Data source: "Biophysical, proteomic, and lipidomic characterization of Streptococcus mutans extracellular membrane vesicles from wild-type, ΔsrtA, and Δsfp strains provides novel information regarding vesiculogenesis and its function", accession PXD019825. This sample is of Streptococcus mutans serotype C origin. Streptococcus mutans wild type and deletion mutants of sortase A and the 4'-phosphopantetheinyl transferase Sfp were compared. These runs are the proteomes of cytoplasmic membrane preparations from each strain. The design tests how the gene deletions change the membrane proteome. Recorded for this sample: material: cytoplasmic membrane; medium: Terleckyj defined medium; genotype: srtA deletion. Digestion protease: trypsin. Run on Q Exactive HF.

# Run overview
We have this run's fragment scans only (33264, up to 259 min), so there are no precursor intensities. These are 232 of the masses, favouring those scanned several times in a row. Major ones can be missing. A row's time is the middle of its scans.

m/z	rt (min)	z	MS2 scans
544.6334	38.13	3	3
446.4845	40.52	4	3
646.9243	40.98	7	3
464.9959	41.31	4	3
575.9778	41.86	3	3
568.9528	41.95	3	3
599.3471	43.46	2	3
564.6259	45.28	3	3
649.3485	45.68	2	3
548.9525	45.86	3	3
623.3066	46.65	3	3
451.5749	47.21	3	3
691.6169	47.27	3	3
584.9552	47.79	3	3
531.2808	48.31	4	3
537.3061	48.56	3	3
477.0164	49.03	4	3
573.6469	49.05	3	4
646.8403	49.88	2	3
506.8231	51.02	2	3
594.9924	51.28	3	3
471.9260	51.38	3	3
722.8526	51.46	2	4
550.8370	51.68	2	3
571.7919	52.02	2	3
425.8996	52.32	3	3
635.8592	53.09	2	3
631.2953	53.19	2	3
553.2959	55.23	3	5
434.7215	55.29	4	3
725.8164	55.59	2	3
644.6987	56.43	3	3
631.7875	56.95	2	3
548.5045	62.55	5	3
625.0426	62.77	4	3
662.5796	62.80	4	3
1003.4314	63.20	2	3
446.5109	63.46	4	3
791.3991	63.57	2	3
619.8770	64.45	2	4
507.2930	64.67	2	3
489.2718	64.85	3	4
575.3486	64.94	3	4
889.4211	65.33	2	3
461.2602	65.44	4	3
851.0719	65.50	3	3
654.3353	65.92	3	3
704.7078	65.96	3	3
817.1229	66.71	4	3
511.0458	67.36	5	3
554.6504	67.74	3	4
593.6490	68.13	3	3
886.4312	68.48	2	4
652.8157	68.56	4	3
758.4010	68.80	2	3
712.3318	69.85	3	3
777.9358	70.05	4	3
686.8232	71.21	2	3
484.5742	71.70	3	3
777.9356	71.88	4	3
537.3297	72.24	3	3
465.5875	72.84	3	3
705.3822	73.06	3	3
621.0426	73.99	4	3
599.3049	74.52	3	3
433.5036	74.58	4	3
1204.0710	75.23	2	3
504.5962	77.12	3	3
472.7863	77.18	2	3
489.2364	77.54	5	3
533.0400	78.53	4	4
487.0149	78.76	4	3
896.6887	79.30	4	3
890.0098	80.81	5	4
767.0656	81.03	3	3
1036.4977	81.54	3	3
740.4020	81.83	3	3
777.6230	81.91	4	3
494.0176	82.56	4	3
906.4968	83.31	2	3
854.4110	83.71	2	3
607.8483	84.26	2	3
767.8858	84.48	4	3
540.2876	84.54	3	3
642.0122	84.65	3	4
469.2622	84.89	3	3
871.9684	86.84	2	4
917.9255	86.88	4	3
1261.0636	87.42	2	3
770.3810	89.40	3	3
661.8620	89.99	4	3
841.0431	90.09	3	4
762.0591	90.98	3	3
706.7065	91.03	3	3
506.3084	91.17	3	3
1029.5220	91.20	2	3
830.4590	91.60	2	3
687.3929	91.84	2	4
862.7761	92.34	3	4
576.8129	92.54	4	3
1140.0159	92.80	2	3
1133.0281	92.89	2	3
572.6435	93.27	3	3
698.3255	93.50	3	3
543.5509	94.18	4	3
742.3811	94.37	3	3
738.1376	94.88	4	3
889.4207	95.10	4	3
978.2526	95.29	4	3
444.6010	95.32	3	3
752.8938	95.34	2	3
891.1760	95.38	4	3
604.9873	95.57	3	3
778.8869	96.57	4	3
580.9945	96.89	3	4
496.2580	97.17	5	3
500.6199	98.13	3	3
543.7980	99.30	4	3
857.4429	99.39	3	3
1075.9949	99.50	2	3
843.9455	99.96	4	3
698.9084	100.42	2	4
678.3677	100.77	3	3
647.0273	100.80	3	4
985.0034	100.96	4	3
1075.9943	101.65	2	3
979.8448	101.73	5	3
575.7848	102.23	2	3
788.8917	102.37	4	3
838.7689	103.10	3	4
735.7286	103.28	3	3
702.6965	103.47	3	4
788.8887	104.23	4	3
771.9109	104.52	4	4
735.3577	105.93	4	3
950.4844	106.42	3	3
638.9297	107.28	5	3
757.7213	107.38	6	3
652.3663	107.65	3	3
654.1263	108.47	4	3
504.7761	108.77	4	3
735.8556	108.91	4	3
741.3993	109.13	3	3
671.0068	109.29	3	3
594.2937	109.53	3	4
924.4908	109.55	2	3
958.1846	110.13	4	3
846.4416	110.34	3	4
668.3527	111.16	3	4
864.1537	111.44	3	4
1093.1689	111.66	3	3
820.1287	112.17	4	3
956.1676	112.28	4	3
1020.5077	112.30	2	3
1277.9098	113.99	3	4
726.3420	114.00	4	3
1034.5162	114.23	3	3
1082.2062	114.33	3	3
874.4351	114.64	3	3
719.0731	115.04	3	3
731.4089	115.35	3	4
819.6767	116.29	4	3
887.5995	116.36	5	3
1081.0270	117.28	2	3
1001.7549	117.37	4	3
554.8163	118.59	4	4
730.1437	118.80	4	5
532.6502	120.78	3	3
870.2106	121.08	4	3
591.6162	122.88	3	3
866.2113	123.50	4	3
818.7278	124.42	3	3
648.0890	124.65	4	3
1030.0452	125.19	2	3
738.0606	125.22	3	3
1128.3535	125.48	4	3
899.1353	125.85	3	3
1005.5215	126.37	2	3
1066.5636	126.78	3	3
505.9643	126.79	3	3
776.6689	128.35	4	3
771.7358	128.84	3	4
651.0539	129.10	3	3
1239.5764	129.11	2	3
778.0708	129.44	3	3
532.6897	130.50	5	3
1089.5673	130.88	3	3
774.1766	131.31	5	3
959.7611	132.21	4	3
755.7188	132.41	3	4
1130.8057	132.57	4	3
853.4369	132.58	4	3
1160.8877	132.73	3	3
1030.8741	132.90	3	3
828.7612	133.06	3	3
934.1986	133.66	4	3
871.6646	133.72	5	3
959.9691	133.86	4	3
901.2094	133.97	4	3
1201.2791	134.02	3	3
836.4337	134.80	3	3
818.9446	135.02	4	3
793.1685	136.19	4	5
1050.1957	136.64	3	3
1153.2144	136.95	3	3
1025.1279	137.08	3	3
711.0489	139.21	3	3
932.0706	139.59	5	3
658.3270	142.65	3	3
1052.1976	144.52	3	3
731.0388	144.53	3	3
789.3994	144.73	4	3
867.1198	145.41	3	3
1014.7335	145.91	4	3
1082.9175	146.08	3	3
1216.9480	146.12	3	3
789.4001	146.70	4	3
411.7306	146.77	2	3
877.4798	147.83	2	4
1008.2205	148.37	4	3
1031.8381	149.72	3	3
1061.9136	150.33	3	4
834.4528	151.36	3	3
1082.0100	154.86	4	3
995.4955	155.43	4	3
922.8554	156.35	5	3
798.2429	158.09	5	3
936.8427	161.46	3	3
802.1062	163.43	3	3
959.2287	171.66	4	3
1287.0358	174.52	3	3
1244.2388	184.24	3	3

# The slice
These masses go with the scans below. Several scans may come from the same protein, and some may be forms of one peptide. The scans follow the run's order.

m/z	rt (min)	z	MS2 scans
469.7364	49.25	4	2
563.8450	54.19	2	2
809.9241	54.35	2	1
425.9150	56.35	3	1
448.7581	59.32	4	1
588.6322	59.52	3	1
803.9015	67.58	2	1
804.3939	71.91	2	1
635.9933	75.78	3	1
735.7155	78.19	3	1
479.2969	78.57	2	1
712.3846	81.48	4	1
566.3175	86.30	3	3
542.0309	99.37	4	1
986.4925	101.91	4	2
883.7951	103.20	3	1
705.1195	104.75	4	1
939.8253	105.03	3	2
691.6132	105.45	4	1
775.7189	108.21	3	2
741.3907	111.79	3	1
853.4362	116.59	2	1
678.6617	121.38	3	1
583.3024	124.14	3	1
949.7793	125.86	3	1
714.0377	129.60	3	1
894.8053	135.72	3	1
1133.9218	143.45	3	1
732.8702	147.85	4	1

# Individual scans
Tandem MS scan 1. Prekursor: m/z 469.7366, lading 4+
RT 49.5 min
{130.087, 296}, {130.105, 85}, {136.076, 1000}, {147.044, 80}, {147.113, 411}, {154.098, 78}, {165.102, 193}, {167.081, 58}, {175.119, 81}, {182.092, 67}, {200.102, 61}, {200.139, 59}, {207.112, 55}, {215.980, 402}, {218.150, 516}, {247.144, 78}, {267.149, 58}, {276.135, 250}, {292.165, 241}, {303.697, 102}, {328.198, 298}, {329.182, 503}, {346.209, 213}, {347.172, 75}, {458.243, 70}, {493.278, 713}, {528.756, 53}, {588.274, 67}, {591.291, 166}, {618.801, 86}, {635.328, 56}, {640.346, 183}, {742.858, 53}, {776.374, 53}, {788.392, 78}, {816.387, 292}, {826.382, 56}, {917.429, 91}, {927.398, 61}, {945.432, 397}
Assignment: YKTNTDRVEEFFQAK (90%)
From: Global transcriptional regulator CodY (codY, P59388)
Matched peaks:
{130.087, 296} [y1-NH3], {130.105, 85} [?], {136.076, 1000} [imm Y], {147.044, 80} [?], {147.113, 411} [y1], {154.098, 78} [?], {165.102, 193} [?], {167.081, 58} [?], {175.119, 81} [?], {182.092, 67} [?], {200.102, 61} [internal-QA], {200.139, 59} [y2-H2O], {207.112, 55} [?], {215.980, 402} [?], {218.150, 516} [y2], {247.144, 78} [y4 2+], {267.149, 58} [?], {276.135, 250} [internal-FQ], {292.165, 241} [b2], {303.697, 102} [?], {328.198, 298} [y3-H2O], {329.182, 503} [y3-NH3], {346.209, 213} [y3], {347.172, 75} [internal-FQA], {458.243, 70} [?], {493.278, 713} [y4], {528.756, 53} [?], {588.274, 67} [?], {591.291, 166} [?], {618.801, 86} [b10 2+], {635.328, 56} [?], {640.346, 183} [y5], {742.858, 53} [?], {776.374, 53} [?], {788.392, 78} [?], {816.387, 292} [?], {826.382, 56} [?], {917.429, 91} [?], {927.398, 61} [?], {945.432, 397} [?]

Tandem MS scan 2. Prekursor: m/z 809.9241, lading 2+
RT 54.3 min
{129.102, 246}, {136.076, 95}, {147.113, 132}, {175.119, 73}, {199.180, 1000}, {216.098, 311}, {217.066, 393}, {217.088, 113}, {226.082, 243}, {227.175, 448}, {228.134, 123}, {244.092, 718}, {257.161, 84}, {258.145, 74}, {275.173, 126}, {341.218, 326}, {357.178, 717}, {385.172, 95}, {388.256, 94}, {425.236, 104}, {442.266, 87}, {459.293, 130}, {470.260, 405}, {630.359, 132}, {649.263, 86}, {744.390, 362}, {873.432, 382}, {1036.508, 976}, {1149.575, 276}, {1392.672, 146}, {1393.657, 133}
Assignment: IINEIYENGNALQK (99%)
From: Ribonucleoside-diphosphate reductase subunit beta (nrdG, Q8DV43)
Matched peaks:
{129.102, 246} [y1-H2O], {136.076, 95} [imm Y], {147.113, 132} [y1], {175.119, 73} [?], {199.180, 1000} [a2], {216.098, 311} [internal-NE-CO], {217.066, 393} [?], {217.088, 113} [?], {226.082, 243} [internal-NE-H2O], {227.175, 448} [b2], {228.134, 123} [internal-IN], {244.092, 718} [internal-NE], {257.161, 84} [y2-H2O], {258.145, 74} [y2-NH3], {275.173, 126} [y2], {341.218, 326} [b3], {357.178, 717} [internal-INE], {385.172, 95} [?], {388.256, 94} [y3], {425.236, 104} [?], {442.266, 87} [y4-NH3], {459.293, 130} [y4], {470.260, 405} [b4], {630.359, 132} [y6], {649.263, 86} [?], {744.390, 362} [y7], {873.432, 382} [y8], {1036.508, 976} [y9], {1149.575, 276} [y10], {1392.672, 146} [y12], {1393.657, 133} [?]

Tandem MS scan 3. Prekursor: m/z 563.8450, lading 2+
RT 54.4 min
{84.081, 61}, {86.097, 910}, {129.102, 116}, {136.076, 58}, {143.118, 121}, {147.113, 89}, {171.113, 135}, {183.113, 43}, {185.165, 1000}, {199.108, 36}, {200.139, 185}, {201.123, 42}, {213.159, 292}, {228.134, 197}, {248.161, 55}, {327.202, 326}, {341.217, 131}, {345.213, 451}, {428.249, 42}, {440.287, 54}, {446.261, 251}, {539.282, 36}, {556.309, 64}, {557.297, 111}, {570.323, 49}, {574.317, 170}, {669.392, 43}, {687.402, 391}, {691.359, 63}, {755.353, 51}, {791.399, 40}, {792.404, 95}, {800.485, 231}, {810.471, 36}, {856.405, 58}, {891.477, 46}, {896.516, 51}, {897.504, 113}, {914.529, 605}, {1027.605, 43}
Assignment: VINLLQTPTK (99%)
From: Methionine import ATP-binding protein MetN (metN, Q93DA2)
Matched peaks:
{84.081, 61} [imm K-NH3], {86.097, 910} [imm L/I], {129.102, 116} [y1-H2O], {136.076, 58} [?], {143.118, 121} [?], {147.113, 89} [y1], {171.113, 135} [internal-TP-CO], {183.113, 43} [?], {185.165, 1000} [a2], {199.108, 36} [internal-TP], {200.139, 185} [internal-IN-CO], {201.123, 42} [?], {213.159, 292} [b2], {228.134, 197} [internal-IN], {248.161, 55} [y2], {327.202, 326} [b3], {341.217, 131} [internal-INL], {345.213, 451} [y3], {428.249, 42} [y4-H2O], {440.287, 54} [b4], {446.261, 251} [y4], {539.282, 36} [?], {556.309, 64} [y5-H2O], {557.297, 111} [y5-NH3], {570.323, 49} [?], {574.317, 170} [y5], {669.392, 43} [y6-H2O], {687.402, 391} [y6], {691.359, 63} [?], {755.353, 51} [?], {791.399, 40} [?], {792.404, 95} [?], {800.485, 231} [y7], {810.471, 36} [?], {856.405, 58} [?], {891.477, 46} [?], {896.516, 51} [y8-H2O], {897.504, 113} [y8-NH3], {914.529, 605} [y8], {1027.605, 43} [y9]

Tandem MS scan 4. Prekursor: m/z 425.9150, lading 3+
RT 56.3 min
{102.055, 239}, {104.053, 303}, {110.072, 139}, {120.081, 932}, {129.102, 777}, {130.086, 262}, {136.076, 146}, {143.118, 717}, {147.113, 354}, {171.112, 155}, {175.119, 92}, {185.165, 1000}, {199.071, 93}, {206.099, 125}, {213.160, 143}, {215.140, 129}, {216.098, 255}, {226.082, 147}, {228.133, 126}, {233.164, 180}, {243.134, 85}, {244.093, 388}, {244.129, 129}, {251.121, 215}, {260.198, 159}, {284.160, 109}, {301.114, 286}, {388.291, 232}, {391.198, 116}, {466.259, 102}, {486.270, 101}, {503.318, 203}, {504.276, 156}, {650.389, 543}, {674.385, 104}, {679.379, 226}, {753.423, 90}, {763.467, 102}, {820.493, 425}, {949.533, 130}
Assignment: VINEGIFDKLK (99%)
From: Global transcriptional regulator CodY (codY, P59388)
Matched peaks:
{102.055, 239} [imm E], {104.053, 303} [?], {110.072, 139} [?], {120.081, 932} [imm F], {129.102, 777} [y1-H2O], {130.086, 262} [y1-NH3], {136.076, 146} [?], {143.118, 717} [internal-GI-CO], {147.113, 354} [y1], {171.112, 155} [internal-GI], {175.119, 92} [?], {185.165, 1000} [a2], {199.071, 93} [?], {206.099, 125} [?], {213.160, 143} [b2], {215.140, 129} [?], {216.098, 255} [internal-NE-CO], {226.082, 147} [internal-NE-H2O], {228.133, 126} [internal-IN], {233.164, 180} [?], {243.134, 85} [?], {244.093, 388} [internal-NE], {244.129, 129} [internal-DK], {251.121, 215} [?], {260.198, 159} [y2], {284.160, 109} [?], {301.114, 286} [internal-NEG], {388.291, 232} [y3], {391.198, 116} [internal-FDK], {466.259, 102} [y8-H2O 2+], {486.270, 101} [?], {503.318, 203} [y4], {504.276, 156} [?], {650.389, 543} [y5], {674.385, 104} [?], {679.379, 226} [?], {753.423, 90} [?], {763.467, 102} [y6], {820.493, 425} [y7], {949.533, 130} [y8]

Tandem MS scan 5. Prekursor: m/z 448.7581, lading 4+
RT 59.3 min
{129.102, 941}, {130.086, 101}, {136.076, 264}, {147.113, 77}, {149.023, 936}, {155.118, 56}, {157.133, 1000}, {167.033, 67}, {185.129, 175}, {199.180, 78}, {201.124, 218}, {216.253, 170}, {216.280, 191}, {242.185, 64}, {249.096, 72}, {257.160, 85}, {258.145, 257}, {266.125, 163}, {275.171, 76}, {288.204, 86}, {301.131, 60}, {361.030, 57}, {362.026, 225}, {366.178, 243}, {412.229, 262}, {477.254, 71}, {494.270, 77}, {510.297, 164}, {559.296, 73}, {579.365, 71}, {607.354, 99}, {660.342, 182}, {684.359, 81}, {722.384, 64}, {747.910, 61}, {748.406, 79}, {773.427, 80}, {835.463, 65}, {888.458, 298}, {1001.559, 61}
Assignment: AIIKLDHIDITFHQK (99%)
From: Methionine import ATP-binding protein MetN (metN, Q93DA2)
Matched peaks:
{129.102, 941} [y1-H2O], {130.086, 101} [y1-NH3], {136.076, 264} [?], {147.113, 77} [y1], {149.023, 936} [?], {155.118, 56} [?], {157.133, 1000} [a2], {167.033, 67} [?], {185.129, 175} [b2], {199.180, 78} [?], {201.124, 218} [?], {216.253, 170} [?], {216.280, 191} [?], {242.185, 64} [?], {249.096, 72} [?], {257.160, 85} [y2-H2O], {258.145, 257} [y2-NH3], {266.125, 163} [?], {275.171, 76} [y2], {288.204, 86} [?], {301.131, 60} [?], {361.030, 57} [?], {362.026, 225} [?], {366.178, 243} [internal-LDH], {412.229, 262} [y3], {477.254, 71} [?], {494.270, 77} [internal-KLDH], {510.297, 164} [b9 2+], {559.296, 73} [y4], {579.365, 71} [?], {607.354, 99} [?], {660.342, 182} [y5], {684.359, 81} [?], {722.384, 64} [?], {747.910, 61} [y12 2+], {748.406, 79} [y12 2+ isotope], {773.427, 80} [y6], {835.463, 65} [?], {888.458, 298} [y7], {1001.559, 61} [y8]

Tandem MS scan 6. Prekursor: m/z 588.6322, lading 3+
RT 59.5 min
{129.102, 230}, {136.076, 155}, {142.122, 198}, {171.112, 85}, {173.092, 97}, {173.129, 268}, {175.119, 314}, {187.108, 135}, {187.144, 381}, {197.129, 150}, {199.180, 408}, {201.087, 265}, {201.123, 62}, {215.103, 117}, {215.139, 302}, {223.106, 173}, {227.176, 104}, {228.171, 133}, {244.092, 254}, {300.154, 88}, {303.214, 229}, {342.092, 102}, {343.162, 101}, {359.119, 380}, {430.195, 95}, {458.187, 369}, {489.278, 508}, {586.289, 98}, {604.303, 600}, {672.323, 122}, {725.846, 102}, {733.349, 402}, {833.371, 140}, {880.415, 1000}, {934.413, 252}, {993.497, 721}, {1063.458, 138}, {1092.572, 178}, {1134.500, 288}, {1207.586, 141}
Assignment: ITVDQDVIFEN[Deamidated]GEKR (99%)
From: Methionine import ATP-binding protein MetN (metN, Q93DA2)
Matched peaks:
{129.102, 230} [?], {136.076, 155} [?], {142.122, 198} [?], {171.112, 85} [?], {173.092, 97} [?], {173.129, 268} [internal-TV-CO], {175.119, 314} [y1], {187.108, 135} [internal-VD-CO], {187.144, 381} [a2], {197.129, 150} [b2-H2O], {199.180, 408} [?], {201.087, 265} [?], {201.123, 62} [internal-TV], {215.103, 117} [internal-VD], {215.139, 302} [b2], {223.106, 173} [?], {227.176, 104} [?], {228.171, 133} [?], {244.092, 254} [internal-DQ], {300.154, 88} [?], {303.214, 229} [y2], {342.092, 102} [?], {343.162, 101} [internal-VDQ], {359.119, 380} [internal-DQD], {430.195, 95} [internal-N[Deamidated]GEK], {458.187, 369} [internal-VDQD], {489.278, 508} [y4], {586.289, 98} [y5-H2O], {604.303, 600} [y5], {672.323, 122} [b6], {725.846, 102} [y12 2+], {733.349, 402} [y6], {833.371, 140} [?], {880.415, 1000} [y7], {934.413, 252} [?], {993.497, 721} [y8], {1063.458, 138} [?], {1092.572, 178} [y9], {1134.500, 288} [?], {1207.586, 141} [y10]

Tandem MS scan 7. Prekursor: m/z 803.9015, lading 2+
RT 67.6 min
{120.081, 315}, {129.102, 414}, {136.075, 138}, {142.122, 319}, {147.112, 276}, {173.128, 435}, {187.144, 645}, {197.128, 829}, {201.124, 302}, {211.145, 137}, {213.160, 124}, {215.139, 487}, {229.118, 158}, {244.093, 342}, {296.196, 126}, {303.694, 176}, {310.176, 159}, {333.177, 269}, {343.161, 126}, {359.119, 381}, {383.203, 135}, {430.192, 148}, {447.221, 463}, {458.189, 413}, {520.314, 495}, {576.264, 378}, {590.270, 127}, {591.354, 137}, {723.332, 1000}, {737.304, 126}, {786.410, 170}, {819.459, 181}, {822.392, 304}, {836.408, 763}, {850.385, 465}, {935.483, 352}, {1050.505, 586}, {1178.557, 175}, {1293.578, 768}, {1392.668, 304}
Relative to scan 6, the neutral mass is about 157.09 Da lighter. Shared peaks include that scan's b2. Shifted by that mass: scan 6's y5 to 447.221 (y4 here), y6 to 576.264 (y5 here), y7 to 723.332 (y6 here), y8 to 836.408 (y7 here), y9 to 935.483 (y8 here).
Assignment: ITVDQDVIFENGEK (99%)
From: Methionine import ATP-binding protein MetN (metN, Q93DA2)
Matched peaks:
{120.081, 315} [imm F], {129.102, 414} [y1-H2O], {136.075, 138} [?], {142.122, 319} [?], {147.112, 276} [y1], {173.128, 435} [internal-TV-CO], {187.144, 645} [a2], {197.128, 829} [b2-H2O], {201.124, 302} [internal-TV], {211.145, 137} [?], {213.160, 124} [internal-VI], {215.139, 487} [b2], {229.118, 158} [?], {244.093, 342} [internal-DQ], {296.196, 126} [b3-H2O], {303.694, 176} [?], {310.176, 159} [?], {333.177, 269} [y3], {343.161, 126} [internal-VDQ], {359.119, 381} [internal-DQD], {383.203, 135} [?], {430.192, 148} [y4-NH3], {447.221, 463} [y4], {458.189, 413} [internal-VDQD], {520.314, 495} [?], {576.264, 378} [y5], {590.270, 127} [?], {591.354, 137} [?], {723.332, 1000} [y6], {737.304, 126} [?], {786.410, 170} [?], {819.459, 181} [?], {822.392, 304} [?], {836.408, 763} [y7], {850.385, 465} [?], {935.483, 352} [y8], {1050.505, 586} [y9], {1178.557, 175} [y10], {1293.578, 768} [y11], {1392.668, 304} [y12]

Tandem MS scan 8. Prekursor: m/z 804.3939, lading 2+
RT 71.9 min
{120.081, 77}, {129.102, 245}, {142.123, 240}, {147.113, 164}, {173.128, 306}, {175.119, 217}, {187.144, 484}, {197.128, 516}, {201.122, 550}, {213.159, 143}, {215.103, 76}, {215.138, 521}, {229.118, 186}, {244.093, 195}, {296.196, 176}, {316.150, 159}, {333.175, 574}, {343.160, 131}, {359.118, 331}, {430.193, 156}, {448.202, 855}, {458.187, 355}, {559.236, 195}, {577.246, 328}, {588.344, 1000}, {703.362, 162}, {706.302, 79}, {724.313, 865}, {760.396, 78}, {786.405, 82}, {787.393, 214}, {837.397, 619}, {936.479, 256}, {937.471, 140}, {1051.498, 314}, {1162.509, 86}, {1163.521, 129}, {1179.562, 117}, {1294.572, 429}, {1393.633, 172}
Compared with scan 7, this peptide measures about 0.98 Da heavier. Shared peaks include that scan's b2, y1 and y3. Shifted by that mass: that scan's y4 to 448.202, y5 to 577.246, y6 to 724.313, y7 to 837.397, y8 to 936.479.
Assignment: ITVDQDVIFEN[Deamidated]GEK (99%)
From: Methionine import ATP-binding protein MetN (metN, Q93DA2)
Matched peaks:
{120.081, 77} [imm F], {129.102, 245} [y1-H2O], {142.123, 240} [?], {147.113, 164} [y1], {173.128, 306} [internal-TV-CO], {175.119, 217} [?], {187.144, 484} [a2], {197.128, 516} [b2-H2O], {201.122, 550} [internal-TV], {213.159, 143} [internal-VI], {215.103, 76} [internal-VD], {215.138, 521} [b2], {229.118, 186} [?], {244.093, 195} [internal-DQ], {296.196, 176} [b3-H2O], {316.150, 159} [y3-NH3], {333.175, 574} [y3], {343.160, 131} [internal-VDQ], {359.118, 331} [internal-DQD], {430.193, 156} [y4-H2O], {448.202, 855} [y4], {458.187, 355} [internal-VDQD], {559.236, 195} [y5-H2O], {577.246, 328} [y5], {588.344, 1000} [?], {703.362, 162} [?], {706.302, 79} [y6-H2O], {724.313, 865} [y6], {760.396, 78} [?], {786.405, 82} [?], {787.393, 214} [?], {837.397, 619} [y7], {936.479, 256} [y8], {937.471, 140} [?], {1051.498, 314} [y9], {1162.509, 86} [y10-NH3], {1163.521, 129} [?], {1179.562, 117} [y10], {1294.572, 429} [y11], {1393.633, 172} [y12]

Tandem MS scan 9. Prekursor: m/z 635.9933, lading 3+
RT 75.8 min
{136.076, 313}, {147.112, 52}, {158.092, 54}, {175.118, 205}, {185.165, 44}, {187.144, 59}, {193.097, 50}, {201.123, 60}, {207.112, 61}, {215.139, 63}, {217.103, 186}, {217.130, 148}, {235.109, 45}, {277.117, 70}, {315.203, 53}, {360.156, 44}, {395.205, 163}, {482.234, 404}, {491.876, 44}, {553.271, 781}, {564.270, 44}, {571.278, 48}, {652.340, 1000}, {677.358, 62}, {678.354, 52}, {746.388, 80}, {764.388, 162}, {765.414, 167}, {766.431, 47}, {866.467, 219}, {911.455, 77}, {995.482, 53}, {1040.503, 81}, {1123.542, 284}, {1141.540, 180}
Assignment: KYGASGLSFETIVASGYR (99%)
From: Aminopeptidase P (pepP, Q8DSE4)
Matched peaks:
{136.076, 313} [imm Y], {147.112, 52} [?], {158.092, 54} [y1-NH3], {175.118, 205} [y1], {185.165, 44} [?], {187.144, 59} [internal-TI-CO], {193.097, 50} [?], {201.123, 60} [internal-LS], {207.112, 61} [internal-SF-CO], {215.139, 63} [internal-TI], {217.103, 186} [?], {217.130, 148} [?], {235.109, 45} [internal-SF], {277.117, 70} [internal-FE], {315.203, 53} [?], {360.156, 44} [?], {395.205, 163} [y3], {482.234, 404} [y4], {491.876, 44} [?], {553.271, 781} [y5], {564.270, 44} [b6], {571.278, 48} [b11 2+], {652.340, 1000} [y6], {677.358, 62} [b7], {678.354, 52} [?], {746.388, 80} [b8-H2O], {764.388, 162} [b8], {765.414, 167} [y7], {766.431, 47} [?], {866.467, 219} [y8], {911.455, 77} [b9], {995.482, 53} [?], {1040.503, 81} [b10], {1123.542, 284} [b11-H2O], {1141.540, 180} [b11]

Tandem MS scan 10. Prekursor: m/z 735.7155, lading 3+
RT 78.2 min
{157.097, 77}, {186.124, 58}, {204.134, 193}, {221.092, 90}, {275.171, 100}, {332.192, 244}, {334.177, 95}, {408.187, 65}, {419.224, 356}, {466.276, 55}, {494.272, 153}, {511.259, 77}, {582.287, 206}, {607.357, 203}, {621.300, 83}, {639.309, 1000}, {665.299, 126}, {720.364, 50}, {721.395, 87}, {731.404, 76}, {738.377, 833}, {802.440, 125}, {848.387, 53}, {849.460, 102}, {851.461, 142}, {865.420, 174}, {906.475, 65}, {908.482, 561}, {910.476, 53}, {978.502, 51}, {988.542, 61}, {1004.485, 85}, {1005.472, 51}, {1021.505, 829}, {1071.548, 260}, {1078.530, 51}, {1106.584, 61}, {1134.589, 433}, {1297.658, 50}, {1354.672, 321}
Assignment: GVTVHINQGDIYGIVGYSGAGK (99%)
From: Methionine import ATP-binding protein MetN (metN, Q93DA2)
Matched peaks:
{157.097, 77} [b2], {186.124, 58} [y2-H2O], {204.134, 193} [y2], {221.092, 90} [internal-YG], {275.171, 100} [y3], {332.192, 244} [y4], {334.177, 95} [internal-IYG], {408.187, 65} [?], {419.224, 356} [y5], {466.276, 55} [a5], {494.272, 153} [b5], {511.259, 77} [b10 2+], {582.287, 206} [y6], {607.357, 203} [b6], {621.300, 83} [y7-H2O], {639.309, 1000} [y7], {665.299, 126} [?], {720.364, 50} [y8-H2O], {721.395, 87} [b7], {731.404, 76} [?], {738.377, 833} [y8], {802.440, 125} [?], {848.387, 53} [?], {849.460, 102} [b8], {851.461, 142} [y9], {865.420, 174} [?], {906.475, 65} [b9], {908.482, 561} [y10], {910.476, 53} [?], {978.502, 51} [?], {988.542, 61} [?], {1004.485, 85} [b10-NH3], {1005.472, 51} [?], {1021.505, 829} [b10], {1071.548, 260} [y11], {1078.530, 51} [?], {1106.584, 61} [?], {1134.589, 433} [b11], {1297.658, 50} [b12], {1354.672, 321} [b13]

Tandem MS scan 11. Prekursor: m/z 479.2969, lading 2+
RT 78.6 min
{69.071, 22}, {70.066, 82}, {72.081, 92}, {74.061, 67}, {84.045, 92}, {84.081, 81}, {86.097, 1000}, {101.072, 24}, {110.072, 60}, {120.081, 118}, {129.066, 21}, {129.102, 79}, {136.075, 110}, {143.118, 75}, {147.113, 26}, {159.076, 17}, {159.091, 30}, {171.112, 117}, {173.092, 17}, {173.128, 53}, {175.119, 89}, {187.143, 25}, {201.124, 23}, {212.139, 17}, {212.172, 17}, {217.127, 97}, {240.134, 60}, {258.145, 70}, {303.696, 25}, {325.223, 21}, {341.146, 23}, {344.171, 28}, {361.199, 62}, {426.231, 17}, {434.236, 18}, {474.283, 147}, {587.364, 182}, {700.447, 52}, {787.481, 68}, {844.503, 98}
Assignment: LGSLIIWR (99%)
From: Global transcriptional regulator CodY (codY, P59388)
Matched peaks:
{69.071, 22} [?], {70.066, 82} [?], {72.081, 92} [?], {74.061, 67} [?], {84.045, 92} [?], {84.081, 81} [?], {86.097, 1000} [imm L/I], {101.072, 24} [?], {110.072, 60} [?], {120.081, 118} [?], {129.066, 21} [?], {129.102, 79} [?], {136.075, 110} [?], {143.118, 75} [a2], {147.113, 26} [?], {159.076, 17} [?], {159.091, 30} [imm W], {171.112, 117} [b2], {173.092, 17} [?], {173.128, 53} [internal-SL-CO], {175.119, 89} [y1], {187.143, 25} [?], {201.124, 23} [internal-SL], {212.139, 17} [?], {212.172, 17} [?], {217.127, 97} [?], {240.134, 60} [b3-H2O], {258.145, 70} [b3], {303.696, 25} [?], {325.223, 21} [?], {341.146, 23} [?], {344.171, 28} [y2-NH3], {361.199, 62} [y2], {426.231, 17} [?], {434.236, 18} [?], {474.283, 147} [y3], {587.364, 182} [y4], {700.447, 52} [y5], {787.481, 68} [y6], {844.503, 98} [y7]

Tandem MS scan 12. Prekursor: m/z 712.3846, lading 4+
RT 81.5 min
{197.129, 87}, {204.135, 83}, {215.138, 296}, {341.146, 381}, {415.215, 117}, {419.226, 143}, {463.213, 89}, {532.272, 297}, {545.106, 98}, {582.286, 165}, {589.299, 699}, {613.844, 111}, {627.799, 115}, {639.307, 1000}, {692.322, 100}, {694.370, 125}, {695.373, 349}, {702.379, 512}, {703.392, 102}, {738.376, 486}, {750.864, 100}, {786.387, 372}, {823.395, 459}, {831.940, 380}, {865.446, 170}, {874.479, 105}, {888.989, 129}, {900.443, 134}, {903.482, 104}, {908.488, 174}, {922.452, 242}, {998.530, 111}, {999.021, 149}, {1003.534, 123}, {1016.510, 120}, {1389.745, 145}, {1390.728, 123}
Compared with scan 10, the neutral mass is about 641.38 Da heavier. Recurring here: that scan's y2, y5, y6, y7, y8 and y10. Shifted by that mass, divided by the ion's charge: scan 10's b10 2+ to 831.940 (b16 2+ here).
Assignment: TIEAVKGVTVHINQGDIYGIVGYSGAGK (90%)
From: Methionine import ATP-binding protein MetN (metN, Q93DA2)
Matched peaks:
{197.129, 87} [b2-H2O], {204.135, 83} [y2], {215.138, 296} [b2], {341.146, 381} [?], {415.215, 117} [b4], {419.226, 143} [y5], {463.213, 89} [?], {532.272, 297} [?], {545.106, 98} [?], {582.286, 165} [y6], {589.299, 699} [?], {613.844, 111} [?], {627.799, 115} [?], {639.307, 1000} [y7], {692.322, 100} [?], {694.370, 125} [?], {695.373, 349} [?], {702.379, 512} [?], {703.392, 102} [?], {738.376, 486} [y8], {750.864, 100} [?], {786.387, 372} [?], {823.395, 459} [?], {831.940, 380} [b16 2+], {865.446, 170} [?], {874.479, 105} [?], {888.989, 129} [?], {900.443, 134} [?], {903.482, 104} [?], {908.488, 174} [y10], {922.452, 242} [?], {998.530, 111} [b19 2+], {999.021, 149} [?], {1003.534, 123} [?], {1016.510, 120} [y20-NH3 2+], {1389.745, 145} [?], {1390.728, 123} [?]

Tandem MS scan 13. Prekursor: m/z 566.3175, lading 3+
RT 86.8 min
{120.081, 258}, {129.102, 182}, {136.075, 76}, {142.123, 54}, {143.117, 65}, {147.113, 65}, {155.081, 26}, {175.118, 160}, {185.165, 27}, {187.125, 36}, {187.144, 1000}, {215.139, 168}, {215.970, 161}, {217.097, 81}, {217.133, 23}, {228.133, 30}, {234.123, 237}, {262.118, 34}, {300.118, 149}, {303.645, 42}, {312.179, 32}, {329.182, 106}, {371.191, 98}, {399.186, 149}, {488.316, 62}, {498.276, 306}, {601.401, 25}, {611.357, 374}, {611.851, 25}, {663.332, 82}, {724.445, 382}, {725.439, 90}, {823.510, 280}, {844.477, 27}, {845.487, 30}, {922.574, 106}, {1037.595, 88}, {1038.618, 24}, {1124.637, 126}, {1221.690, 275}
Assignment: TINFPSDVVLISVHR (99%)
From: Trk system potassium uptake protein TrkA (IGS65_000925, A0AAX1K3D4)
Matched peaks:
{120.081, 258} [imm F], {129.102, 182} [?], {136.075, 76} [?], {142.123, 54} [?], {143.117, 65} [?], {147.113, 65} [?], {155.081, 26} [?], {175.118, 160} [y1], {185.165, 27} [?], {187.125, 36} [?], {187.144, 1000} [a2], {215.139, 168} [b2], {215.970, 161} [?], {217.097, 81} [?], {217.133, 23} [?], {228.133, 30} [internal-IN], {234.123, 237} [internal-NF-CO], {262.118, 34} [internal-NF], {300.118, 149} [internal-PSD], {303.645, 42} [?], {312.179, 32} [y2], {329.182, 106} [b3], {371.191, 98} [?], {399.186, 149} [internal-PSDV], {488.316, 62} [?], {498.276, 306} [y4], {601.401, 25} [?], {611.357, 374} [y5], {611.851, 25} [?], {663.332, 82} [?], {724.445, 382} [y6], {725.439, 90} [?], {823.510, 280} [y7], {844.477, 27} [?], {845.487, 30} [?], {922.574, 106} [y8], {1037.595, 88} [y9], {1038.618, 24} [?], {1124.637, 126} [y10], {1221.690, 275} [y11]

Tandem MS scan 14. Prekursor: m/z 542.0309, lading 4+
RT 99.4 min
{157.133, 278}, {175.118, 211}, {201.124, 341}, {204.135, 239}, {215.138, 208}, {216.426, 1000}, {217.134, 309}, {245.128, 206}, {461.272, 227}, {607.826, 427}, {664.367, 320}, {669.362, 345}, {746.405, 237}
Assignment: MDPFAIYLEERPGTGSLIR (60%)
From: 1,4-alpha-glucan branching enzyme GlgB (glgB, Q8DT52), if the peptide is right
Matched peaks:
{157.133, 278} [?], {175.118, 211} [y1], {201.124, 341} [?], {204.135, 239} [?], {215.138, 208} [?], {216.426, 1000} [?], {217.134, 309} [?], {245.128, 206} [?], {461.272, 227} [?], {607.826, 427} [y11 2+], {664.367, 320} [y12 2+], {669.362, 345} [?], {746.405, 237} [?]

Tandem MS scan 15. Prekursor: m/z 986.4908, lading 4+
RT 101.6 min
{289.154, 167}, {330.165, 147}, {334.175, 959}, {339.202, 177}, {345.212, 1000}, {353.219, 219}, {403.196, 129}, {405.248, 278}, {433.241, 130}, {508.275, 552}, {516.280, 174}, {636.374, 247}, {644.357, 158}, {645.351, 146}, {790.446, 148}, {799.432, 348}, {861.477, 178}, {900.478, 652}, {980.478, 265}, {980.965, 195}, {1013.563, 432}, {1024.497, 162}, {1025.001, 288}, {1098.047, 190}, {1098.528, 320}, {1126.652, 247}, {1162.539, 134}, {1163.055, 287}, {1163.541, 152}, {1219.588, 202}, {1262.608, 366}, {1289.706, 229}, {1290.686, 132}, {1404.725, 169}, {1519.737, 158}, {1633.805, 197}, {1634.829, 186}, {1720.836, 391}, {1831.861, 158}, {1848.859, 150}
Assignment: unidentified
Several fragments fit a peptide of similar m/z: LGYVSLEFAQQSNDDYLLTYKYPTK, 3+, precursor 986.16. Ions: b3 334.175, y3 345.212, y4 508.275, y5 636.374, y6 799.432, y7 900.478, y8 1013.563, y9 1126.652, y10 1289.706, y13 1633.805, y14 1720.836

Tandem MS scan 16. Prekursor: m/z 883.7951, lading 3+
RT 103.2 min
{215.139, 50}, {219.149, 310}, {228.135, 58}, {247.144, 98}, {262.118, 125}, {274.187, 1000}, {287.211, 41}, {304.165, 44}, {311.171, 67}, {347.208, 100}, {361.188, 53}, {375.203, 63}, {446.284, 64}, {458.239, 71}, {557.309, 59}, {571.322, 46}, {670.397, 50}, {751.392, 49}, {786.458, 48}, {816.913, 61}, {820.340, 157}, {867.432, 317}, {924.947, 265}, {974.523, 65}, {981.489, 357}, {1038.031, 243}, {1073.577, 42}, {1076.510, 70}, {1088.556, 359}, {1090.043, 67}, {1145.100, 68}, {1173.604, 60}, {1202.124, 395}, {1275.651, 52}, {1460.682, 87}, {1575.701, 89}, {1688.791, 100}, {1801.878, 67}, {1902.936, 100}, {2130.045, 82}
Assignment: VFGGLTLLDTMQSQSGVEAIRGDVR (99%)
From: Ribonucleoside-diphosphate reductase subunit beta (nrdG, Q8DV43)
Matched peaks:
{215.139, 50} [internal-LT], {219.149, 310} [a2], {228.135, 58} [internal-GGL], {247.144, 98} [b2], {262.118, 125} [internal-FGG], {274.187, 1000} [y2], {287.211, 41} [?], {304.165, 44} [b3], {311.171, 67} [?], {347.208, 100} [?], {361.188, 53} [b4], {375.203, 63} [internal-FGGL], {446.284, 64} [?], {458.239, 71} [?], {557.309, 59} [b6-H2O], {571.322, 46} [?], {670.397, 50} [b7-H2O], {751.392, 49} [y14 2+], {786.458, 48} [y7], {816.913, 61} [y15 2+], {820.340, 157} [?], {867.432, 317} [y16 2+], {924.947, 265} [y17 2+], {974.523, 65} [?], {981.489, 357} [y18 2+], {1038.031, 243} [y19 2+], {1073.577, 42} [?], {1076.510, 70} [?], {1088.556, 359} [y20 2+], {1090.043, 67} [?], {1145.100, 68} [y21 2+], {1173.604, 60} [y22 2+], {1202.124, 395} [y23 2+], {1275.651, 52} [y24 2+], {1460.682, 87} [?], {1575.701, 89} [?], {1688.791, 100} [?], {1801.878, 67} [?], {1902.936, 100} [?], {2130.045, 82} [?]

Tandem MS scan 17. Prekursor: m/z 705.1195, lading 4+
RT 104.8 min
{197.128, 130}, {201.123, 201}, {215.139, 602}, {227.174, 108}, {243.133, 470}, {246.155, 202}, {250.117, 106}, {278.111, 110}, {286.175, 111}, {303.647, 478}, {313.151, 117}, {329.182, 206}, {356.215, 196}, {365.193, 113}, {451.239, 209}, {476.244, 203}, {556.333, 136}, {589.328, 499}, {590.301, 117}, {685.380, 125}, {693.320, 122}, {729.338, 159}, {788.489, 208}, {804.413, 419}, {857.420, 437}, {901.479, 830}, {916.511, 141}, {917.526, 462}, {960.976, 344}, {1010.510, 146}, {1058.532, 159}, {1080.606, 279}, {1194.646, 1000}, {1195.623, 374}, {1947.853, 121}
Assignment: VTELLELVGLTDRAENYPSQLSGGQK (90%)
From: Methionine import ATP-binding protein MetN (metN, Q93DA2)
Matched peaks:
{197.128, 130} [?], {201.123, 201} [b2], {215.139, 602} [?], {227.174, 108} [?], {243.133, 470} [?], {246.155, 202} [?], {250.117, 106} [?], {278.111, 110} [?], {286.175, 111} [?], {303.647, 478} [?], {313.151, 117} [internal-PSQ], {329.182, 206} [internal-SQL], {356.215, 196} [internal-ELL], {365.193, 113} [?], {451.239, 209} [y9 2+], {476.244, 203} [y5], {556.333, 136} [b5], {589.328, 499} [y6], {590.301, 117} [?], {685.380, 125} [b6], {693.320, 122} [?], {729.338, 159} [?], {788.489, 208} [?], {804.413, 419} [y8], {857.420, 437} [?], {901.479, 830} [y9], {916.511, 141} [?], {917.526, 462} [?], {960.976, 344} [y18 2+], {1010.510, 146} [y19 2+], {1058.532, 159} [y20-NH3 2+], {1080.606, 279} [?], {1194.646, 1000} [?], {1195.623, 374} [?], {1947.853, 121} [?]

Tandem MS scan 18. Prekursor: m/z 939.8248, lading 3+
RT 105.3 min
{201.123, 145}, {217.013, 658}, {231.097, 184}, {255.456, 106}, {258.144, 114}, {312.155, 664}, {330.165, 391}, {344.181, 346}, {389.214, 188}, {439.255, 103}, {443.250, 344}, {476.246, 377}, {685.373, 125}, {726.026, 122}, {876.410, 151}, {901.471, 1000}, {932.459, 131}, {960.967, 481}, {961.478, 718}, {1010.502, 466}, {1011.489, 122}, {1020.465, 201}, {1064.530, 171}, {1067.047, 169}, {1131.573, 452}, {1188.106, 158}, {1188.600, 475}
Same neutral mass as scan 17, at another charge. Shared peaks include that scan's b2, b6, y5, y9, y18 2+ and y19 2+.
Assignment: VTELLELVGLTDRAENYPSQLSGGQK (90%)
From: Methionine import ATP-binding protein MetN (metN, Q93DA2)
Matched peaks:
{201.123, 145} [b2], {217.013, 658} [?], {231.097, 184} [internal-TE], {255.456, 106} [?], {258.144, 114} [y2-NH3], {312.155, 664} [b3-H2O], {330.165, 391} [b3], {344.181, 346} [internal-TEL], {389.214, 188} [y4], {439.255, 103} [?], {443.250, 344} [b4], {476.246, 377} [y5], {685.373, 125} [b6], {726.026, 122} [?], {876.410, 151} [?], {901.471, 1000} [y9], {932.459, 131} [y17 2+], {960.967, 481} [y18 2+], {961.478, 718} [?], {1010.502, 466} [y19 2+], {1011.489, 122} [?], {1020.465, 201} [?], {1064.530, 171} [y10], {1067.047, 169} [y20 2+], {1131.573, 452} [y21 2+], {1188.106, 158} [y22 2+], {1188.600, 475} [?]

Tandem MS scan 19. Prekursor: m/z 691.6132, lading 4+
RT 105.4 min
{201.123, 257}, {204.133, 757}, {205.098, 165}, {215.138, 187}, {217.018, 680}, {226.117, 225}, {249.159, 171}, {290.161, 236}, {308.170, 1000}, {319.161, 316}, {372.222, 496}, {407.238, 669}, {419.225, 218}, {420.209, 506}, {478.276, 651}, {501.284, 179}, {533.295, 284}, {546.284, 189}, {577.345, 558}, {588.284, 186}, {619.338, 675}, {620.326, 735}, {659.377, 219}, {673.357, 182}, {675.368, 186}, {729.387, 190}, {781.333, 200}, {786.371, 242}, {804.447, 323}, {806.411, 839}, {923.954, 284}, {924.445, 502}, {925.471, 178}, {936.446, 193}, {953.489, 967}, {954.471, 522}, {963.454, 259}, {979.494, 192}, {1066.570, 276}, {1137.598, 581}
Assignment: AVHVAVDNFLATSKYDDIIASLTN[Deamidated]GK (98%)
From: PTS system mannitol-specific EIICB component (IGS65_002375, A0AAX1K3Q9)
Matched peaks:
{201.123, 257} [internal-SL], {204.133, 757} [y2], {205.098, 165} [?], {215.138, 187} [internal-LT], {217.018, 680} [?], {226.117, 225} [?], {249.159, 171} [?], {290.161, 236} [b3-H2O], {308.170, 1000} [b3], {319.161, 316} [y3], {372.222, 496} [?], {407.238, 669} [b4], {419.225, 218} [?], {420.209, 506} [y4], {478.276, 651} [b5], {501.284, 179} [?], {533.295, 284} [y5], {546.284, 189} [?], {577.345, 558} [b6], {588.284, 186} [?], {619.338, 675} [?], {620.326, 735} [y6], {659.377, 219} [?], {673.357, 182} [y7-H2O], {675.368, 186} [?], {729.387, 190} [?], {781.333, 200} [?], {786.371, 242} [?], {804.447, 323} [y8], {806.411, 839} [b8], {923.954, 284} [b17 2+], {924.445, 502} [?], {925.471, 178} [?], {936.446, 193} [b9-NH3], {953.489, 967} [b9], {954.471, 522} [?], {963.454, 259} [?], {979.494, 192} [y18 2+], {1066.570, 276} [b10], {1137.598, 581} [b11]

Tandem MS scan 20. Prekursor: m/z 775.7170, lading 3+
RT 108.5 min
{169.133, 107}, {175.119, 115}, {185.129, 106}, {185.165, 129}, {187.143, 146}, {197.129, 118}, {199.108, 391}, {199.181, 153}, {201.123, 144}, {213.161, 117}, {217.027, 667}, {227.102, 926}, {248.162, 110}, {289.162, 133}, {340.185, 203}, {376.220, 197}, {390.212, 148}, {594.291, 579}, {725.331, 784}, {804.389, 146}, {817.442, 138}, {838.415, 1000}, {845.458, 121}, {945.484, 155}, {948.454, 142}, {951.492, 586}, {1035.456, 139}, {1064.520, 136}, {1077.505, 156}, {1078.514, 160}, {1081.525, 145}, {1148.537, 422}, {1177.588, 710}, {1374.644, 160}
Assignment: YKGIDLEEEAPEIIMSMTQK (90%)
From: Ribosome biogenesis GTPase A (SMU_993, Q8DUE2)
Matched peaks:
{169.133, 107} [?], {175.119, 115} [?], {185.129, 106} [?], {185.165, 129} [?], {187.143, 146} [?], {197.129, 118} [?], {199.108, 391} [internal-PE-CO], {199.181, 153} [?], {201.123, 144} [?], {213.161, 117} [?], {217.027, 667} [?], {227.102, 926} [internal-PE], {248.162, 110} [?], {289.162, 133} [?], {340.185, 203} [internal-PEI], {376.220, 197} [y3], {390.212, 148} [?], {594.291, 579} [y5], {725.331, 784} [y6], {804.389, 146} [?], {817.442, 138} [?], {838.415, 1000} [y7], {845.458, 121} [?], {945.484, 155} [?], {948.454, 142} [b8], {951.492, 586} [y8], {1035.456, 139} [?], {1064.520, 136} [?], {1077.505, 156} [b9], {1078.514, 160} [b9 isotope], {1081.525, 145} [y19 2+], {1148.537, 422} [b10], {1177.588, 710} [y10], {1374.644, 160} [b12]

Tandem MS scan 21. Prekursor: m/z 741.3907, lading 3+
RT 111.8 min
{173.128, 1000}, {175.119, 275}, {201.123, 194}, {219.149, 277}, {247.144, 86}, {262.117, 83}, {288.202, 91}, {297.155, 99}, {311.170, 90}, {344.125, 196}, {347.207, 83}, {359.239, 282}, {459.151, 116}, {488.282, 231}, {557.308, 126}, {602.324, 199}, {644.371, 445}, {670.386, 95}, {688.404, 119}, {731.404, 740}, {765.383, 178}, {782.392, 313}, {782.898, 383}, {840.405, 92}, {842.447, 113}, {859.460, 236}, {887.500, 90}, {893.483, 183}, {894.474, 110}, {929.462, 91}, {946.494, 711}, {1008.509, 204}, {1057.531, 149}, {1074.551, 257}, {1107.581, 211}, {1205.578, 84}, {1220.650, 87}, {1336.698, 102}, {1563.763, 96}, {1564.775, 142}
Assignment: VFGGLTLLDTMQSQSGVEAIR (99%)
From: Ribonucleoside-diphosphate reductase subunit beta (nrdG, Q8DV43)
Matched peaks:
{173.128, 1000} [?], {175.119, 275} [y1], {201.123, 194} [?], {219.149, 277} [a2], {247.144, 86} [b2], {262.117, 83} [internal-FGG], {288.202, 91} [y2], {297.155, 99} [?], {311.170, 90} [?], {344.125, 196} [?], {347.207, 83} [?], {359.239, 282} [y3], {459.151, 116} [?], {488.282, 231} [y4], {557.308, 126} [b6-H2O], {602.324, 199} [?], {644.371, 445} [y6], {670.386, 95} [b7-H2O], {688.404, 119} [b7], {731.404, 740} [y7], {765.383, 178} [?], {782.392, 313} [?], {782.898, 383} [?], {840.405, 92} [?], {842.447, 113} [?], {859.460, 236} [y8], {887.500, 90} [?], {893.483, 183} [?], {894.474, 110} [?], {929.462, 91} [y9-NH3], {946.494, 711} [y9], {1008.509, 204} [?], {1057.531, 149} [y10-NH3], {1074.551, 257} [y10], {1107.581, 211} [?], {1205.578, 84} [?], {1220.650, 87} [?], {1336.698, 102} [?], {1563.763, 96} [?], {1564.775, 142} [?]

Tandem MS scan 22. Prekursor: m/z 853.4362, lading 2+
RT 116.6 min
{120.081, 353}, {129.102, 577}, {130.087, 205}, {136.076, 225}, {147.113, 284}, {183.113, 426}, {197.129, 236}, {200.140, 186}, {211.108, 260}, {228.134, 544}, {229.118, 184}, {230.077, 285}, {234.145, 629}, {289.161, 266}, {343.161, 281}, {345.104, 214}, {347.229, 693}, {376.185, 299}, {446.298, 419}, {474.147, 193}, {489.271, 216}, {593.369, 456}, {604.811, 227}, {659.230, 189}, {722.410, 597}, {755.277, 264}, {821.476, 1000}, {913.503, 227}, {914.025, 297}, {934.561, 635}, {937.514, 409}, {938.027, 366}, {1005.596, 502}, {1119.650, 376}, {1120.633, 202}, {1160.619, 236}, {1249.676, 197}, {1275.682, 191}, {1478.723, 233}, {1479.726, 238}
Assignment: LNDDENAIVEFVLSK (99%)
From: Trk system potassium uptake protein TrkA (IGS65_000925, A0AAX1K3D4)
Matched peaks:
{120.081, 353} [imm F], {129.102, 577} [y1-H2O], {130.087, 205} [y1-NH3], {136.076, 225} [?], {147.113, 284} [y1], {183.113, 426} [?], {197.129, 236} [?], {200.140, 186} [a2], {211.108, 260} [b2-NH3], {228.134, 544} [b2], {229.118, 184} [internal-VE], {230.077, 285} [internal-ND], {234.145, 629} [y2], {289.161, 266} [?], {343.161, 281} [b3], {345.104, 214} [internal-NDD], {347.229, 693} [y3], {376.185, 299} [internal-VEF], {446.298, 419} [y4], {474.147, 193} [internal-NDDE], {489.271, 216} [internal-IVEF], {593.369, 456} [y5], {604.811, 227} [?], {659.230, 189} [?], {722.410, 597} [y6], {755.277, 264} [b7-NH3], {821.476, 1000} [y7], {913.503, 227} [?], {914.025, 297} [?], {934.561, 635} [y8], {937.514, 409} [?], {938.027, 366} [?], {1005.596, 502} [y9], {1119.650, 376} [y10], {1120.633, 202} [?], {1160.619, 236} [?], {1249.676, 197} [?], {1275.682, 191} [?], {1478.723, 233} [y13], {1479.726, 238} [y13 isotope]

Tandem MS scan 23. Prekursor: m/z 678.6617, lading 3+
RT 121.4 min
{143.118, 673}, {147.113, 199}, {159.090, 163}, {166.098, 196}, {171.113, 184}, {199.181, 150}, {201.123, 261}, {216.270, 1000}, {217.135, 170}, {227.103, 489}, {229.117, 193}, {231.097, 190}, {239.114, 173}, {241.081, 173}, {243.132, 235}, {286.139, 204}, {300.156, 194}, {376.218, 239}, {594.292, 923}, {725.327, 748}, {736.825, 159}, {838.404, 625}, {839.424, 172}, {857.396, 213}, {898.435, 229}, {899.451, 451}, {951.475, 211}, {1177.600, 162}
Relative to scan 20, the neutral mass is about 291.17 Da lighter. Recurring here: scan 20's y3, y5, y6, y7 and y10.
Assignment: GIDLEEEAPEIIMSMTQK (90%)
From: Ribosome biogenesis GTPase A (SMU_993, Q8DUE2)
Matched peaks:
{143.118, 673} [a2], {147.113, 199} [y1], {159.090, 163} [?], {166.098, 196} [?], {171.113, 184} [b2], {199.181, 150} [?], {201.123, 261} [internal-ID-CO], {216.270, 1000} [?], {217.135, 170} [?], {227.103, 489} [internal-PE], {229.117, 193} [internal-ID], {231.097, 190} [?], {239.114, 173} [?], {241.081, 173} [?], {243.132, 235} [internal-LE], {286.139, 204} [b3], {300.156, 194} [?], {376.218, 239} [y3], {594.292, 923} [y5], {725.327, 748} [y6], {736.825, 159} [?], {838.404, 625} [y7], {839.424, 172} [?], {857.396, 213} [b8], {898.435, 229} [?], {899.451, 451} [?], {951.475, 211} [?], {1177.600, 162} [y10]

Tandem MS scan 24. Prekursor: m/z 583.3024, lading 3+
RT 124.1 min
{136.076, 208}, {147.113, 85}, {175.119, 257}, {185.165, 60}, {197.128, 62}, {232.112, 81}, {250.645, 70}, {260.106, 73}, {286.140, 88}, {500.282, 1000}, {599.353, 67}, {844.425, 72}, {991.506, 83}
Assignment: GDLLVC[Carbamidomethyl]VFNMVPVER (90%)
From: 1,4-alpha-glucan branching enzyme GlgB (glgB, Q8DT52)
Matched peaks:
{136.076, 208} [?], {147.113, 85} [?], {175.119, 257} [y1], {185.165, 60} [?], {197.128, 62} [internal-VP], {232.112, 81} [internal-VC[Carbamidomethyl]-CO], {250.645, 70} [y4 2+], {260.106, 73} [internal-VC[Carbamidomethyl]], {286.140, 88} [b3], {500.282, 1000} [y4], {599.353, 67} [y5], {844.425, 72} [?], {991.506, 83} [y8]

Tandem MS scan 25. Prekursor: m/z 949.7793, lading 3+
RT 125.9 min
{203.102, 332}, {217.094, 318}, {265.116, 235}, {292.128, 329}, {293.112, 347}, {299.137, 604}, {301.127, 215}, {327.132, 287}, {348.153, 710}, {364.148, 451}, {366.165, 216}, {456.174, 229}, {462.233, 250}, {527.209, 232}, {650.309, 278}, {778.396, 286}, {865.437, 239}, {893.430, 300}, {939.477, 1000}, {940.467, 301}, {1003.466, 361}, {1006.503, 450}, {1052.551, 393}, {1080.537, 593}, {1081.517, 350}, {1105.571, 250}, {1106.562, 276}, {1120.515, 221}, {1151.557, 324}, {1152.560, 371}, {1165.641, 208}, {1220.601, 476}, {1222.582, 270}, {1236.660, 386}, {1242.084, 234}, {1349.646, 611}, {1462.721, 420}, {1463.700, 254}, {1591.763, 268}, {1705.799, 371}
Assignment: TTYYEAINWNEIEDVIDKSTWEK (99%)
From: Ribonucleoside-diphosphate reductase subunit beta (nrdG, Q8DV43)
Matched peaks:
{203.102, 332} [b2], {217.094, 318} [?], {265.116, 235} [internal-TY], {292.128, 329} [?], {293.112, 347} [internal-YE], {299.137, 604} [internal-YY-CO], {301.127, 215} [internal-NW], {327.132, 287} [internal-YY], {348.153, 710} [b3-H2O], {364.148, 451} [internal-YEA], {366.165, 216} [b3], {456.174, 229} [internal-YYE], {462.233, 250} [y3], {527.209, 232} [internal-YYEA], {650.309, 278} [y5], {778.396, 286} [y6], {865.437, 239} [?], {893.430, 300} [y7], {939.477, 1000} [?], {940.467, 301} [?], {1003.466, 361} [y16 2+], {1006.503, 450} [y8], {1052.551, 393} [?], {1080.537, 593} [?], {1081.517, 350} [?], {1105.571, 250} [y9], {1106.562, 276} [?], {1120.515, 221} [?], {1151.557, 324} [y19-NH3 2+], {1152.560, 371} [?], {1165.641, 208} [?], {1220.601, 476} [y10], {1222.582, 270} [?], {1236.660, 386} [?], {1242.084, 234} [?], {1349.646, 611} [y11], {1462.721, 420} [y12], {1463.700, 254} [?], {1591.763, 268} [y13], {1705.799, 371} [y14]

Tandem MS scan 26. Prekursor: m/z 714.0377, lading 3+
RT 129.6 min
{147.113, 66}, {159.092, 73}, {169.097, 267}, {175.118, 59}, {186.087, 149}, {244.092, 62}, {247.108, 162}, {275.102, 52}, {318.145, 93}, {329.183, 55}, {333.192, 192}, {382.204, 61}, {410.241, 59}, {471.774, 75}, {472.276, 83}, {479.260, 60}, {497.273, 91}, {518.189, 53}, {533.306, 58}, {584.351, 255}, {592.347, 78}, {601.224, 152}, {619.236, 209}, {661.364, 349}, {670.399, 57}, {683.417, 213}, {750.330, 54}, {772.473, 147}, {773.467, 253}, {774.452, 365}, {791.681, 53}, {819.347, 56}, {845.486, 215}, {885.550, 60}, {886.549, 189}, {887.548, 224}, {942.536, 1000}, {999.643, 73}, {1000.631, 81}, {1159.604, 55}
Assignment: EYENTLSFTLPALGASIWK (90%)
From: 1,4-alpha-glucan branching enzyme GlgB (glgB, Q8DT52)
Matched peaks:
{147.113, 66} [y1], {159.092, 73} [imm W], {169.097, 267} [internal-PA], {175.118, 59} [?], {186.087, 149} [?], {244.092, 62} [internal-EN], {247.108, 162} [?], {275.102, 52} [b2-H2O], {318.145, 93} [?], {329.183, 55} [internal-NTL], {333.192, 192} [y2], {382.204, 61} [?], {410.241, 59} [internal-PALGA], {471.774, 75} [y9 2+], {472.276, 83} [y9 2+ isotope], {479.260, 60} [?], {497.273, 91} [internal-PALGAS], {518.189, 53} [b4-H2O], {533.306, 58} [y4], {584.351, 255} [?], {592.347, 78} [?], {601.224, 152} [?], {619.236, 209} [b5-H2O], {661.364, 349} [y6], {670.399, 57} [?], {683.417, 213} [?], {750.330, 54} [b6], {772.473, 147} [?], {773.467, 253} [?], {774.452, 365} [y7], {791.681, 53} [?], {819.347, 56} [b7-H2O], {845.486, 215} [y8], {885.550, 60} [?], {886.549, 189} [?], {887.548, 224} [?], {942.536, 1000} [y9], {999.643, 73} [?], {1000.631, 81} [?], {1159.604, 55} [?]

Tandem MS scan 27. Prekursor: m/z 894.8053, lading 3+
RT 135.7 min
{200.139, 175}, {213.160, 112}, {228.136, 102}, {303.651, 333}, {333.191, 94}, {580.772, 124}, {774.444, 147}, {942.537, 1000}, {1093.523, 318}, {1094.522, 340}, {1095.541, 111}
Assignment: NLWKEYENTLSFTLPALGASIWK via the M+1 peak (60%)
From: 1,4-alpha-glucan branching enzyme GlgB (glgB, Q8DT52), if the peptide is right
Matched peaks:
{200.139, 175} [a2], {213.160, 112} [?], {228.136, 102} [b2], {303.651, 333} [?], {333.191, 94} [y2], {580.772, 124} [b9-H2O 2+], {774.444, 147} [y7], {942.537, 1000} [y9], {1093.523, 318} [?], {1094.522, 340} [?], {1095.541, 111} [?]

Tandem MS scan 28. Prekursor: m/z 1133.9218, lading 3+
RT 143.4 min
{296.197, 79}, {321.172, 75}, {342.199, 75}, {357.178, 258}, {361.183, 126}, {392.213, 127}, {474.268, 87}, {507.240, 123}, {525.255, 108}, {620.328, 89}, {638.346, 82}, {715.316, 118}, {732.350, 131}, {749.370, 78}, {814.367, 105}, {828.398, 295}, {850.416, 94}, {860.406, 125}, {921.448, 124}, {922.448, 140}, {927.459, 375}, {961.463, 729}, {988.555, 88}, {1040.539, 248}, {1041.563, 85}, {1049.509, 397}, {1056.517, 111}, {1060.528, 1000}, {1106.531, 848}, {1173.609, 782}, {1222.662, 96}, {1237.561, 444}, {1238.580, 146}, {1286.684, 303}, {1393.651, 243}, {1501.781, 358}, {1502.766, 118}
Assignment: AGLDISVSNQAISNLQDTANTLIVTQEELADR (90%)
From: PTS system mannitol-specific EIICB component (IGS65_002375, A0AAX1K3Q9)
Matched peaks:
{296.197, 79} [?], {321.172, 75} [?], {342.199, 75} [?], {357.178, 258} [b4], {361.183, 126} [y3], {392.213, 127} [?], {474.268, 87} [y4], {507.240, 123} [?], {525.255, 108} [?], {620.328, 89} [?], {638.346, 82} [b7-H2O], {715.316, 118} [y6-NH3], {732.350, 131} [y6], {749.370, 78} [?], {814.367, 105} [?], {828.398, 295} [?], {850.416, 94} [?], {860.406, 125} [y7], {921.448, 124} [?], {922.448, 140} [?], {927.459, 375} [?], {961.463, 729} [y8], {988.555, 88} [?], {1040.539, 248} [?], {1041.563, 85} [?], {1049.509, 397} [?], {1056.517, 111} [b11], {1060.528, 1000} [y9], {1106.531, 848} [?], {1173.609, 782} [y10], {1222.662, 96} [?], {1237.561, 444} [?], {1238.580, 146} [?], {1286.684, 303} [y11], {1393.651, 243} [?], {1501.781, 358} [y13], {1502.766, 118} [?]
Further peaks fit a co-eluting peptide: DLIEEDLVITVADKPVALAGVMGGAATEIDASSK, 3+, precursor 1133.59. Ions: b3 342.199, y4 392.213, y5 507.240, y6 620.328, y7 749.370, b7 828.398, y8 850.416, y9 921.448, y11 1049.509, y12 1106.531, y15 1393.651

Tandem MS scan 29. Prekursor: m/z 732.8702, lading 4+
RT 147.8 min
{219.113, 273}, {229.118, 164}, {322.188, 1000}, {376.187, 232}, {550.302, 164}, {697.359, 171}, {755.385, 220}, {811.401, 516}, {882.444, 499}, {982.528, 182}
Assignment: AFADVLDFIKPGQTSELDVANFLDFR (60%)
From: Aminopeptidase P (pepP, Q8DSE4), if the peptide is right
Matched peaks:
{219.113, 273} [b2], {229.118, 164} [internal-LD], {322.188, 1000} [y2], {376.187, 232} [internal-LDF], {550.302, 164} [y4], {697.359, 171} [y5], {755.385, 220} [?], {811.401, 516} [y6], {882.444, 499} [y7], {982.528, 182} [?]

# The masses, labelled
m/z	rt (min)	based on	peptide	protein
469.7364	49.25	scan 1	YKTNTDRVEEFFQAK	codY
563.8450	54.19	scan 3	VINLLQTPTK	metN
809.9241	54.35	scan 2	IINEIYENGNALQK	nrdG
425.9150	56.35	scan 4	VINEGIFDKLK	codY
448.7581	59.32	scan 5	AIIKLDHIDITFHQK	metN
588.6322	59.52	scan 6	ITVDQDVIFEN[Deamidated]GEKR	metN
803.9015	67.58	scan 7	ITVDQDVIFENGEK	metN
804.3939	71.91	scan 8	ITVDQDVIFEN[Deamidated]GEK	metN
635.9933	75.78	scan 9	KYGASGLSFETIVASGYR	pepP
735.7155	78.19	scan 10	GVTVHINQGDIYGIVGYSGAGK	metN
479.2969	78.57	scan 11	LGSLIIWR	codY
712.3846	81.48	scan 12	TIEAVKGVTVHINQGDIYGIVGYSGAGK	metN
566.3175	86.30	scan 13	TINFPSDVVLISVHR	Trk system potassium uptake protein TrkA (A0AAX1K3D4)
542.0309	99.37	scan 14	MDPFAIYLEERPGTGSLIR (uncertain)	glgB, if the peptide is right
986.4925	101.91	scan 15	unassigned	-
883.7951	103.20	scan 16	VFGGLTLLDTMQSQSGVEAIRGDVR	nrdG
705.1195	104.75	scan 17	VTELLELVGLTDRAENYPSQLSGGQK	metN
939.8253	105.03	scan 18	VTELLELVGLTDRAENYPSQLSGGQK	metN
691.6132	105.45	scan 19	AVHVAVDNFLATSKYDDIIASLTN[Deamidated]GK	PTS system mannitol-specific EIICB component (A0AAX1K3Q9)
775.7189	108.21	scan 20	YKGIDLEEEAPEIIMSMTQK	Ribosome biogenesis GTPase A (Q8DUE2)
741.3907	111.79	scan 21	VFGGLTLLDTMQSQSGVEAIR	nrdG
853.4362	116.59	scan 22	LNDDENAIVEFVLSK	Trk system potassium uptake protein TrkA (A0AAX1K3D4)
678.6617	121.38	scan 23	GIDLEEEAPEIIMSMTQK	Ribosome biogenesis GTPase A (Q8DUE2)
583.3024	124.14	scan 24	GDLLVC[Carbamidomethyl]VFNMVPVER	glgB
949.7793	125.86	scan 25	TTYYEAINWNEIEDVIDKSTWEK	nrdG
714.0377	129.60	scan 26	EYENTLSFTLPALGASIWK	glgB
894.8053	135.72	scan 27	NLWKEYENTLSFTLPALGASIWK via the M+1 peak (uncertain)	glgB, if the peptide is right
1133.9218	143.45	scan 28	AGLDISVSNQAISNLQDTANTLIVTQEELADR	PTS system mannitol-specific EIICB component (A0AAX1K3Q9)
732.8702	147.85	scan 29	AFADVLDFIKPGQTSELDVANFLDFR (uncertain)	pepP, if the peptide is right

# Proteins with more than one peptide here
- Scans 1, 4 and 11: 3 peptides of Global transcriptional regulator CodY (codY, P59388). These scans cover residues 59-73, 127-134 and 248-258 of its 261 residues.
- Scans 2, 16, 21 and 25: 4 peptides of Ribonucleoside-diphosphate reductase subunit beta (nrdG, Q8DV43). These scans cover residues 2-24, 58-82 and 136-149 of its 319 residues.
- Scans 3, 5, 6, 7, 8, 10, 12, 17 and 18: 7 peptides of Methionine import ATP-binding protein MetN (metN, Q93DA2). These scans cover residues 4-18, 21-48, 54-63, 66-80 and 130-155 of its 354 residues.
- Scans 13 and 22: 2 peptides of Trk system potassium uptake protein TrkA (IGS65_000925, A0AAX1K3D4). These scans cover residues 144-158 and 169-183 of its 219 residues.
- Scans 19 and 28: 2 peptides of PTS system mannitol-specific EIICB component (IGS65_002375, A0AAX1K3Q9). These scans cover residues 410-441 and 449-474 of its 589 residues.
- Scans 20 and 23: 2 peptides of Ribosome biogenesis GTPase A (SMU_993, Q8DUE2). These scans cover residues 226-245 of its 283 residues.
- Scans 24 and 26: 2 peptides of 1,4-alpha-glucan branching enzyme GlgB (glgB, Q8DT52). These scans cover residues 545-559 and 603-621 of its 628 residues. Scans 14 and 27 may belong here too.